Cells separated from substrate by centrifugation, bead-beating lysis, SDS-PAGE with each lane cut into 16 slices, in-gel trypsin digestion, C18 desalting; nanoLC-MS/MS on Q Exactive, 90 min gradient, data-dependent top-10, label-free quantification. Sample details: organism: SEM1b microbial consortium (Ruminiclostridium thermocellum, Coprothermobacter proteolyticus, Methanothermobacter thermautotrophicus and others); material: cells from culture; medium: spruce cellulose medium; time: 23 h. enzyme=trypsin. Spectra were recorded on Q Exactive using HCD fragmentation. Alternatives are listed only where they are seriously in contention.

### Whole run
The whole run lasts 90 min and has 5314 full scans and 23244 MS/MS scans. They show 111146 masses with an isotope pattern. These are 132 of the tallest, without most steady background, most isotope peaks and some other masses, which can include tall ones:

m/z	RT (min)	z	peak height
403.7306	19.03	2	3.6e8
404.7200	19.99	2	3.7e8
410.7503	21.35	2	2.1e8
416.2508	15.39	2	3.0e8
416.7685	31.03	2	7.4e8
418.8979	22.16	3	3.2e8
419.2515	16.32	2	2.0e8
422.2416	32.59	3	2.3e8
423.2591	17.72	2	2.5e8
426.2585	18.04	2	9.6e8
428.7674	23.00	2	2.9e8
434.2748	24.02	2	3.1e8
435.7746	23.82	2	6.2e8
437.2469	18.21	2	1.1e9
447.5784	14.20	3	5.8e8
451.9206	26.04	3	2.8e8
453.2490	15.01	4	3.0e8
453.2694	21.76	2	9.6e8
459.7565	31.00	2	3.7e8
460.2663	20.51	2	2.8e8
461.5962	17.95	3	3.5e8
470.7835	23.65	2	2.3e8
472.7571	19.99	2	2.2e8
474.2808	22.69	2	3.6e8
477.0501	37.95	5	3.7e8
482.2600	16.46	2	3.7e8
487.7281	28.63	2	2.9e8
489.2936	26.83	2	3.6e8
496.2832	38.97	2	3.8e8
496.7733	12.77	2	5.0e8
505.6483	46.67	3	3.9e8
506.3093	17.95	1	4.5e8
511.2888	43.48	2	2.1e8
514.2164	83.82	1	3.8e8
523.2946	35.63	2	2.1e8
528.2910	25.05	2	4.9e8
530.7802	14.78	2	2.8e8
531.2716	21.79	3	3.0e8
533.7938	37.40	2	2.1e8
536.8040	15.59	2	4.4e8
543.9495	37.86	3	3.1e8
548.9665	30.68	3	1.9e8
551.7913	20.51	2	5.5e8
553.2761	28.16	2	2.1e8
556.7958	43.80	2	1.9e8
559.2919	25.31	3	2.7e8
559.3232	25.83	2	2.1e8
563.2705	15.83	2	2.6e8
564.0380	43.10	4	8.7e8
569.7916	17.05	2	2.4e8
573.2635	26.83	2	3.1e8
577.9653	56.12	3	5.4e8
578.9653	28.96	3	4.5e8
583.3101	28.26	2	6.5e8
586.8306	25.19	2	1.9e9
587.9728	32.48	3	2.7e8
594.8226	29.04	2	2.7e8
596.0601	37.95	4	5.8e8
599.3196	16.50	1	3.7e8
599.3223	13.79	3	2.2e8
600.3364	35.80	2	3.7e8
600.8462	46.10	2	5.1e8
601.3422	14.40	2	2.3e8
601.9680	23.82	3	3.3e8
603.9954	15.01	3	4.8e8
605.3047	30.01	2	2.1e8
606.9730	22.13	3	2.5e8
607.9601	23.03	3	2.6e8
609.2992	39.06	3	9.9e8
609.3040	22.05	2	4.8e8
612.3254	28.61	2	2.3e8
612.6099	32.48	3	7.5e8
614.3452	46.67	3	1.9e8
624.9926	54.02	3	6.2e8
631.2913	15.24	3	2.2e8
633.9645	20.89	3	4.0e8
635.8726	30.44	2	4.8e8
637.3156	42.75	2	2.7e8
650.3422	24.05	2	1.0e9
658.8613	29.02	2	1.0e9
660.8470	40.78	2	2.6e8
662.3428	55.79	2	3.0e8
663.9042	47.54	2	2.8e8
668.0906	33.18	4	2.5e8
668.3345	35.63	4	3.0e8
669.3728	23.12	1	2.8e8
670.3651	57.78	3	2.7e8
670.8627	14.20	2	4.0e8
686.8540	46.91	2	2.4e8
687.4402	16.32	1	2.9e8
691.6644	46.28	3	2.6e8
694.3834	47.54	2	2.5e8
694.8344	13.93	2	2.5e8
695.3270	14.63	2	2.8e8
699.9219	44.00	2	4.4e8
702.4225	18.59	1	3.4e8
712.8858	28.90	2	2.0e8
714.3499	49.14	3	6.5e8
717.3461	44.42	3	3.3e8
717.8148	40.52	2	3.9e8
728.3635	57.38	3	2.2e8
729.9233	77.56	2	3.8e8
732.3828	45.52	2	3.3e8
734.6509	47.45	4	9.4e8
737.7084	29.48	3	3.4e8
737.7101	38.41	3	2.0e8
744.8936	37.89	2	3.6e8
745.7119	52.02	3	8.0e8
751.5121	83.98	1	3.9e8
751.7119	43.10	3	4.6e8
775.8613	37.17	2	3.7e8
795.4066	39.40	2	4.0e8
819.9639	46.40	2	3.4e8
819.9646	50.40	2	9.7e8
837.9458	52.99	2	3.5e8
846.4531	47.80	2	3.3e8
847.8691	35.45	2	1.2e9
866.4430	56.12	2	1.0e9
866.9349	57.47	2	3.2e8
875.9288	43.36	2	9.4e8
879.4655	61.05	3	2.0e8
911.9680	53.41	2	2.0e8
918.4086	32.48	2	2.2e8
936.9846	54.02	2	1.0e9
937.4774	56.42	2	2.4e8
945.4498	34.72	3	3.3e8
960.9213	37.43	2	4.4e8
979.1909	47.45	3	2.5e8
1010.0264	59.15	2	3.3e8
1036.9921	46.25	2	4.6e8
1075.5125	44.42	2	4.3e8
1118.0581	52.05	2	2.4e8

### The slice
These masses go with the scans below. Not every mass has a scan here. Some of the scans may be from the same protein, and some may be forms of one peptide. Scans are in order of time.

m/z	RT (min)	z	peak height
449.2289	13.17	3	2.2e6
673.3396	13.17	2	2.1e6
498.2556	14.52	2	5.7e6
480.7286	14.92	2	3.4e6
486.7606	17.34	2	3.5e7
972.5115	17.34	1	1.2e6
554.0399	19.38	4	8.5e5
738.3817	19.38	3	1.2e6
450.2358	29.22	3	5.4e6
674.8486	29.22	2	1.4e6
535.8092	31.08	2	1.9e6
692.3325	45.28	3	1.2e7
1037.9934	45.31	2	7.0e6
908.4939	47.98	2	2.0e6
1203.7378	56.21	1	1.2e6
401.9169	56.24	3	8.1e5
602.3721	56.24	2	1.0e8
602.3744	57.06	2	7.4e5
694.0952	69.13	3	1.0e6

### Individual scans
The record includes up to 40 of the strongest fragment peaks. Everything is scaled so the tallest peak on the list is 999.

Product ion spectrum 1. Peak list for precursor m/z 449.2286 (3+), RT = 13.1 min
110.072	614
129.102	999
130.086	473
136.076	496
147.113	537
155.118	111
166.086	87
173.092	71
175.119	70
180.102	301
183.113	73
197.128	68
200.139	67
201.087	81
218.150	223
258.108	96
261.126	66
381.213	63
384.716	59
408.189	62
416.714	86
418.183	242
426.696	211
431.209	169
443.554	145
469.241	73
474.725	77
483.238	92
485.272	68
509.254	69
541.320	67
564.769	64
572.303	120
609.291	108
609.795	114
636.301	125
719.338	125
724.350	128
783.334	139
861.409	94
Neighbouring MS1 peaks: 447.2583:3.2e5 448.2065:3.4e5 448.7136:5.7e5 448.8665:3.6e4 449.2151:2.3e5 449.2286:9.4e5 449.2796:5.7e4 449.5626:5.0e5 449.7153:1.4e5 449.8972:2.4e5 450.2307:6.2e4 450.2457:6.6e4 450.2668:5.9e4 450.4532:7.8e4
Peaks accounted for: 129.10 [y1-H2O], 110.07 [Imm-H], 147.11 [y1], 136.08 [Imm-Y], 130.09 [y1-NH3], 418.18 [b8-NH3++], 218.15 [y2], 426.70 [b8++], 431.21 [y7++], 443.55 [precursor-NH3+++], 724.35 [y6], 609.80 [y11++ 13C], 609.29 [y11++], 258.11 [internal AEG], 861.41 [y7], 483.24 [b9++], 201.09 [internal AE], 474.73 [b9-NH3++], 183.11 [b2-NH3], 173.09 [internal AE-CO], 509.25 [y9++], 485.27 [b5], 200.14 [b2], 564.77 [b10++], 381.21 [y3]
Peptide call: KAEGVHDDLYAK (confidence 99%)

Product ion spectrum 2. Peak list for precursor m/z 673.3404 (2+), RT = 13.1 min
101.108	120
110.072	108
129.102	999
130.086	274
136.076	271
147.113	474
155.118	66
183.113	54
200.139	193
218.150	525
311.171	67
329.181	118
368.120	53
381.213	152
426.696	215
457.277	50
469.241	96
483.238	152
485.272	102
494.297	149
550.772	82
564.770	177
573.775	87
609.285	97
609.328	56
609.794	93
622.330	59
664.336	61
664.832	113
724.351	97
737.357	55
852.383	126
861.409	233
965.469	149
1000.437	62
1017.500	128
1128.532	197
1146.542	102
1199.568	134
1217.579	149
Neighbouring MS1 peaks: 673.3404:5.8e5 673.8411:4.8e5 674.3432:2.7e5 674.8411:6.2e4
Same neutral mass as scan 1, at another charge and at about the same time. Shared peaks include scan 1's b8++, b9++, b10++, y1, y2, y3, y6 and y7.
Peaks accounted for: 129.10 [y1-H2O], 218.15 [y2], 147.11 [y1], 130.09 [y1-NH3], 136.08 [Imm-Y], 861.41 [y7], 426.70 [b8++], 1128.53 [b10], 200.14 [b2], 564.77 [b10++], 483.24 [b9++], 381.21 [y3], 494.30 [y4], 965.47 [b9], 1217.58 [y11], 1199.57 [b11], 1017.50 [y9], 852.38 [b8], 101.11 [a1], 329.18 [b3], 664.83 [precursor-NH3++], 110.07 [Imm-H], 485.27 [b5], 1146.54 [y10], 724.35 [y6], 573.78 [y10++], 311.17 [b3-H2O], 664.34 [precursor-H2O++], 622.33 [b6], 609.33 [y5], 737.36 [b7], 183.11 [b2-NH3], 368.12 [internal HDD], 457.28 [a5]
Peptide call: KAEGVHDDLYAK (confidence 99%)

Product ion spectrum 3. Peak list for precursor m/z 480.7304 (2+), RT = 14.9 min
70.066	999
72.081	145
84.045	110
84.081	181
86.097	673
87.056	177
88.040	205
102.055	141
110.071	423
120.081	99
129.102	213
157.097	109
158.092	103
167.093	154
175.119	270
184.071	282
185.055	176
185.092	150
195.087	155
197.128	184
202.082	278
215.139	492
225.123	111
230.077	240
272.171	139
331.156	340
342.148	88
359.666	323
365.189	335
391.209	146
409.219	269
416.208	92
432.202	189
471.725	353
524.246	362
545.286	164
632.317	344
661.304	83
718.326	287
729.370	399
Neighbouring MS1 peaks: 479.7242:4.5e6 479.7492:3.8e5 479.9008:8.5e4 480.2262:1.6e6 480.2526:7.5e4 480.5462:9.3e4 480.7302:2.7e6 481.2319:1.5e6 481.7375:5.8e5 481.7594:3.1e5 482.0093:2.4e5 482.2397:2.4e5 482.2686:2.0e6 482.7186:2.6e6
Peaks accounted for: 70.07 [Imm-P], 86.10 [Imm-L/I], 729.37 [y6], 632.32 [y5], 365.19 [y6++], 202.08 [a2], 175.12 [y1], 230.08 [b2], 88.04 [Imm-D], 432.20 [y3], 87.06 [a1], 545.29 [y4], 185.09 [internal PS], 272.17 [y2], 157.10 [internal PS-CO], 158.09 [y1-NH3]
Peptide call: NDPSIC[Carbamidomethyl]PR at M+2 (confidence 99%)

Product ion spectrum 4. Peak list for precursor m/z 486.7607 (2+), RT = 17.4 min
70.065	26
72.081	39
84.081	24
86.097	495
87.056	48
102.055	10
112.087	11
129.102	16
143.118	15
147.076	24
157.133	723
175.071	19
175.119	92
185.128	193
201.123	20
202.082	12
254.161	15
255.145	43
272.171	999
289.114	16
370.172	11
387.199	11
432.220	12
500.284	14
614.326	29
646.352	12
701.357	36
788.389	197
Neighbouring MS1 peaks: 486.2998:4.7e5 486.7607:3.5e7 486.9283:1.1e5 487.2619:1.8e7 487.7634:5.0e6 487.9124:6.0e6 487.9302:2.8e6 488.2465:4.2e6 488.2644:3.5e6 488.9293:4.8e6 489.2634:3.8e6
Peaks accounted for: 272.17 [y2], 157.13 [a2], 86.10 [Imm-L/I], 788.39 [y7], 185.13 [b2], 175.12 [y1], 87.06 [Imm-N], 255.15 [y2-NH3], 614.33 [y5], 70.07 [Imm-P], 147.08 [internal SS-CO], 201.12 [internal IS], 175.07 [internal SS], 289.11 [internal SSN], 254.16 [y2-H2O], 500.28 [y4], 202.08 [internal SN], 370.17 [y3-NH3], 387.20 [y3], 112.09 [Imm-R-NH3]
Peptide call: AISSNIDPR (confidence 99%)

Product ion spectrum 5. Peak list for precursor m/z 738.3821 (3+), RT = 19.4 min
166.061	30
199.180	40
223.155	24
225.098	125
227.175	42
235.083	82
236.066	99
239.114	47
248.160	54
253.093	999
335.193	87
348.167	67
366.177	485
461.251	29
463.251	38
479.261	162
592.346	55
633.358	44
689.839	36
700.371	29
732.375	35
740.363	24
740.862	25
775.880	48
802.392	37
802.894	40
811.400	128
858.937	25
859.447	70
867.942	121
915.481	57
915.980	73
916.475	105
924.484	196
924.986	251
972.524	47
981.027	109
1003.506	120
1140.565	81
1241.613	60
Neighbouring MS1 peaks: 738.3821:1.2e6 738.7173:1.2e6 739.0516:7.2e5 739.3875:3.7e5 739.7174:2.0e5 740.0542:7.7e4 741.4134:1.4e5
Peaks accounted for: 253.09 [b2], 366.18 [b3], 924.99 [y18++ 13C], 924.48 [y18++], 479.26 [b4], 811.40 [y16++], 225.10 [a2], 867.94 [y17++], 1003.51 [y10], 981.03 [y19++], 916.48 [y9], 335.19 [y3], 235.08 [b2-H2O], 1140.57 [y11], 915.98 [y18-H2O++ 13C], 859.45 [y8], 348.17 [b3-H2O], 1241.61 [y12], 915.48 [y18-H2O++], 592.35 [b5], 248.16 [y2], 775.88 [y15++], 972.52 [b9], 239.11 [internal TH], 633.36 [y6], 227.18 [internal IL], 199.18 [internal IL-CO], 802.89 [y16-NH3++], 463.25 [y4], 802.39 [y16-H2O++], 689.84 [y13++], 732.38 [precursor-H2O+++], 461.25 [b4-H2O], 858.94 [y17-H2O++], 740.86 [y14++ 13C], 740.36 [y14++]
Peptide call: DHILIAATHTHSGPEGLQSTK (confidence 99%)

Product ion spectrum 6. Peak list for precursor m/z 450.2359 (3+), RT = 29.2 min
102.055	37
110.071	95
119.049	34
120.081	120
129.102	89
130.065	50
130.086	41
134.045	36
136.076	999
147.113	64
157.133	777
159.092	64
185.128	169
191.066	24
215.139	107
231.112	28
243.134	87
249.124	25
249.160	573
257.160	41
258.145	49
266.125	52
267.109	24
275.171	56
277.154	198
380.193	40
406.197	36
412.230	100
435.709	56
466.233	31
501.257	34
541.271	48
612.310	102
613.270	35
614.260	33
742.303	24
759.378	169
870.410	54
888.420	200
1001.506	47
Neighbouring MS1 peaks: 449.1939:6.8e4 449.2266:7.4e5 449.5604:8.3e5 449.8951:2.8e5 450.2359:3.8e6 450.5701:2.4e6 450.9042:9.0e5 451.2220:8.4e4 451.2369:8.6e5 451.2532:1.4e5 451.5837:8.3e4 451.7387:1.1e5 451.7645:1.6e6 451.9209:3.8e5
Peaks accounted for: 136.08 [Imm-Y], 157.13 [a2], 249.16 [internal LY-CO], 888.42 [y7], 277.15 [internal LY], 185.13 [b2], 759.38 [y6], 120.08 [Imm-F], 215.14 [internal LE-CO], 612.31 [y5], 412.23 [y3], 110.07 [Imm-H], 129.10 [y1-H2O], 243.13 [internal LE], 147.11 [y1], 435.71 [y7-H2O++], 275.17 [y2], 870.41 [y7-H2O], 266.13 [internal HQ], 258.15 [y2-NH3], 541.27 [y4], 1001.51 [y8], 130.09 [y1-NH3], 257.16 [y2-H2O], 380.19 [y6++], 102.06 [Imm-E], 406.20 [internal YLE], 501.26 [y8++], 267.11 [internal EH]
Peptide call: ALYLEFAEHQK (confidence 99%)

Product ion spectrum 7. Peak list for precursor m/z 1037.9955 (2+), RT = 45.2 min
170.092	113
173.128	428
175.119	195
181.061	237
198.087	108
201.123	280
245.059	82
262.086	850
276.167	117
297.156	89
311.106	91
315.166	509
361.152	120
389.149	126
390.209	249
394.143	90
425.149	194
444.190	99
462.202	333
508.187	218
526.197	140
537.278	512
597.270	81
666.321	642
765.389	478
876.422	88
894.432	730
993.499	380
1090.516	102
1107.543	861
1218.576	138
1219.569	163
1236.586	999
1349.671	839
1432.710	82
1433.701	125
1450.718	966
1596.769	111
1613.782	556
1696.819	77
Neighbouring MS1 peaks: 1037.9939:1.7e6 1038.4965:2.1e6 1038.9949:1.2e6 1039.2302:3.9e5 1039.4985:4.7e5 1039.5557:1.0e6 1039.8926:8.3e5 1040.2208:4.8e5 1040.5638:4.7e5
Peaks accounted for: 1236.59 [y10], 1450.72 [y12], 1107.54 [y9], 262.09 [internal NM[Oxidation]], 1349.67 [y11], 894.43 [y7], 666.32 [y5], 1613.78 [y13], 537.28 [y4], 315.17 [b3], 765.39 [y6], 173.13 [a2], 993.50 [y8], 462.20 [b4], 201.12 [b2], 390.21 [y3], 175.12 [y1], 425.15 [internal NM[Oxidation]Y], 1219.57 [y10-NH3], 526.20 [internal NM[Oxidation]YT], 1218.58 [y10-H2O], 1433.70 [y12-NH3], 361.15 [internal VNM[Oxidation]], 276.17 [y2], 1090.52 [y9-NH3], 444.19 [b4-H2O], 311.11 [internal M[Oxidation]Y], 297.16 [b3-H2O], 876.42 [y7-H2O], 1432.71 [y12-H2O], 1696.82 [y14-CH4SO]
Peptide call: TVNM[Oxidation]YTLENVEVEFNTR (confidence 99%)

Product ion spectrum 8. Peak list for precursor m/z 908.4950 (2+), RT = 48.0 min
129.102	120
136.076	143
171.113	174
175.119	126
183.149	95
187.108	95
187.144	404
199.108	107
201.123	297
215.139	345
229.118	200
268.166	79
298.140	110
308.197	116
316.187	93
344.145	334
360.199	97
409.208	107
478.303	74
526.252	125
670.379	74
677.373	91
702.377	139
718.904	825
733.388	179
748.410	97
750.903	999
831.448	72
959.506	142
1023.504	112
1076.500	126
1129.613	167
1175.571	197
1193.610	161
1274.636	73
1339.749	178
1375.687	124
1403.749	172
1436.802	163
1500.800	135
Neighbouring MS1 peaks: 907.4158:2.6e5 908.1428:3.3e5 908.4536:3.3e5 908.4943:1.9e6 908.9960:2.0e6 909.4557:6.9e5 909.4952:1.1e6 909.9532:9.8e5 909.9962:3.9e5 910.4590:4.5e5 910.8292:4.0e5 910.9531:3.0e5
Peaks accounted for: 750.90 [y14++], 718.90 [y14-CH4SO++], 187.14 [a2], 215.14 [b2], 1339.75 [y13-CH4SO], 1403.75 [y13], 1129.61 [y11-CH4SO], 1436.80 [y14-CH4SO], 1193.61 [y11], 959.51 [y9-CH4SO], 702.38 [y13++], 1500.80 [y14], 175.12 [y1], 308.20 [internal PPL], 1023.50 [y9], 360.20 [y3], 748.41 [y7], 316.19 [b3], 677.37 [y6], 268.17 [internal PLG], 670.38 [y13-CH4SO++], 478.30 [internal PPLGI], 831.45 [y8-CH4SO]
Peptide call: TITPPLGIQM[Oxidation]AGFLGQR (confidence 99%)

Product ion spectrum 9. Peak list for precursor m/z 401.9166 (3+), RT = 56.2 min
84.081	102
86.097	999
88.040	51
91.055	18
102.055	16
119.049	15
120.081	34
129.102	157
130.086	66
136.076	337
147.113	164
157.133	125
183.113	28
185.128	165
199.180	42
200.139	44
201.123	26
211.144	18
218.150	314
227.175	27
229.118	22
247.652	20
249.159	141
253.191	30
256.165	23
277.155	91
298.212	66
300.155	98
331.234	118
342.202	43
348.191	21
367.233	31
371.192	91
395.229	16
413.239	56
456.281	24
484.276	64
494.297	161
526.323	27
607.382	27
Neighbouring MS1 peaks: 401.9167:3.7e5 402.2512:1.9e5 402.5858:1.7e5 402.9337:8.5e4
Peaks accounted for: 86.10 [Imm-L/I], 136.08 [Imm-Y], 218.15 [y2], 185.13 [b2], 147.11 [y1], 494.30 [y4], 129.10 [y1-H2O], 249.16 [internal LY-CO], 157.13 [a2], 331.23 [y3], 84.08 [Imm-K-NH3], 300.16 [internal LDA], 277.16 [internal LY], 298.21 [b3], 130.09 [y1-NH3], 413.24 [internal ALLD], 88.04 [Imm-D], 200.14 [y2-H2O], 342.20 [internal LLD], 199.18 [internal LL-CO], 607.38 [y5], 227.18 [internal LL], 526.32 [b5], 201.12 [y2-NH3], 229.12 [internal LD], 348.19 [internal ALY], 247.65 [y4++]
Peptide call: IALLDALYIAK (confidence 98%)

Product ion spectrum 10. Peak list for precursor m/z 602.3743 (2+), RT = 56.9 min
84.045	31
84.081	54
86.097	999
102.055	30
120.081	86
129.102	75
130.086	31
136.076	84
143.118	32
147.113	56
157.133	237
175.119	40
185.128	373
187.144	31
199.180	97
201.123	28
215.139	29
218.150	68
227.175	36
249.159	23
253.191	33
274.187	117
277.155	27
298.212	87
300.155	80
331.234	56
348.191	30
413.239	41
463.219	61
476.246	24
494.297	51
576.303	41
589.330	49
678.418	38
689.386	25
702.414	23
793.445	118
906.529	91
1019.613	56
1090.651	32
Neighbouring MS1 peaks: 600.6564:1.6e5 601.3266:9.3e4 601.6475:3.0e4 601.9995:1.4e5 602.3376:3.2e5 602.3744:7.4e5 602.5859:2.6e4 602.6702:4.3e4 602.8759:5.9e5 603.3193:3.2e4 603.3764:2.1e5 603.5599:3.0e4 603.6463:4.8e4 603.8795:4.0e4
Same neutral mass as scan 9, in a different charge state. Shared peaks include that scan's b2, b3, y1, y2, y3 and y4.
Peaks accounted for: 86.10 [Imm-L/I], 185.13 [b2], 157.13 [a2], 793.45 [y7], 199.18 [internal LL-CO], 906.53 [y8], 298.21 [b3], 136.08 [Imm-Y], 300.16 [internal LDA], 129.10 [y1-H2O], 218.15 [y2], 463.22 [internal DALY], 147.11 [y1], 331.23 [y3], 1019.61 [y9], 84.08 [Imm-K-NH3], 494.30 [y4], 413.24 [internal ALLD], 678.42 [y6], 227.18 [internal LL], 1090.65 [y10], 130.09 [y1-NH3], 348.19 [internal ALY], 201.12 [y2-NH3], 277.16 [internal LY], 249.16 [internal LY-CO]
Peptide call: IALLDALYIAK (confidence 99%)

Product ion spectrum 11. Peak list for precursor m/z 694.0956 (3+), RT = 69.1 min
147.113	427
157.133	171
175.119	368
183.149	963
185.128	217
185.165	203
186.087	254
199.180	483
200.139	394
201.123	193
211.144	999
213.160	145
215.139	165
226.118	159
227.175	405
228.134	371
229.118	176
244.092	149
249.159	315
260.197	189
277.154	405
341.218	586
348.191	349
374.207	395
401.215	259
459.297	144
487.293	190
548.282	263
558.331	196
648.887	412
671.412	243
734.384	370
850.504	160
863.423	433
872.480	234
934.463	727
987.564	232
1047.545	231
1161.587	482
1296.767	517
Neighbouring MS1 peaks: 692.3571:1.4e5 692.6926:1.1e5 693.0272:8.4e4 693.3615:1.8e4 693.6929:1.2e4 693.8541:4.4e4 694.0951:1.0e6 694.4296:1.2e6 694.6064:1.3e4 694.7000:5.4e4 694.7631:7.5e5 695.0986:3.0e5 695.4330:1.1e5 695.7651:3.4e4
Peaks accounted for: 211.14 [b2], 183.15 [a2], 1296.77 [y11], 147.11 [y1], 648.89 [y11++], 374.21 [internal PLY], 348.19 [internal YLA], 671.41 [b6], 987.56 [y8], 558.33 [internal PLYLA], 487.29 [b4], 260.20 [y2], 850.50 [y7], 459.30 [a4]
Peptide call: IPLYLALPIVHNVITYLK (confidence 90%)

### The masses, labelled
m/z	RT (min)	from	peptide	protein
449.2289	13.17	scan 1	KAEGVHDDLYAK	Neutral ceramidase (B5Y681)
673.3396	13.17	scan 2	KAEGVHDDLYAK	Neutral ceramidase (B5Y681)
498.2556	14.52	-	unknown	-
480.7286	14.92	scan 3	NDPSIC[Carbamidomethyl]PR at M+2	aroC
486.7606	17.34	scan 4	AISSNIDPR	aroC
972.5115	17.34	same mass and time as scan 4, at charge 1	AISSNIDPR	aroC
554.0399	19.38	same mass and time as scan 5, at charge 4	DHILIAATHTHSGPEGLQSTK	Neutral ceramidase (B5Y681)
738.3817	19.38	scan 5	DHILIAATHTHSGPEGLQSTK	Neutral ceramidase (B5Y681)
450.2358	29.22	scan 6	ALYLEFAEHQK	Neutral ceramidase (B5Y681)
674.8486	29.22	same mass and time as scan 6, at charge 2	ALYLEFAEHQK	Neutral ceramidase (B5Y681)
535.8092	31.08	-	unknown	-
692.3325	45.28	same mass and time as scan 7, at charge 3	TVNM[Oxidation]YTLENVEVEFNTR	aroC
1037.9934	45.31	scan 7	TVNM[Oxidation]YTLENVEVEFNTR	aroC
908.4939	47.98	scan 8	TITPPLGIQM[Oxidation]AGFLGQR	Neutral ceramidase (B5Y681)
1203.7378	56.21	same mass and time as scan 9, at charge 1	IALLDALYIAK	aroC
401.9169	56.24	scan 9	IALLDALYIAK	aroC
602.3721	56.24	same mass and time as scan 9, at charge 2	IALLDALYIAK	aroC
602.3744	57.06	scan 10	IALLDALYIAK	aroC
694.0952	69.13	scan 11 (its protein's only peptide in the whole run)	IPLYLALPIVHNVITYLK	polB (rests on one peptide)

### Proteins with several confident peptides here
- Scans 1, 2, 5, 6 and 8: 4 peptides of Neutral ceramidase (COPRO5265_1503, B5Y681, Coprothermobacter proteolyticus). These scans cover residues 10-49 and 81-101 of its 434 residues.
- Scans 3, 4, 7, 9 and 10: 4 peptides of Chorismate synthase (aroC, A3DDD8, Acetivibrio thermocellus). These scans cover residues 333-357, 368-378 and 382-390 of its 394 residues.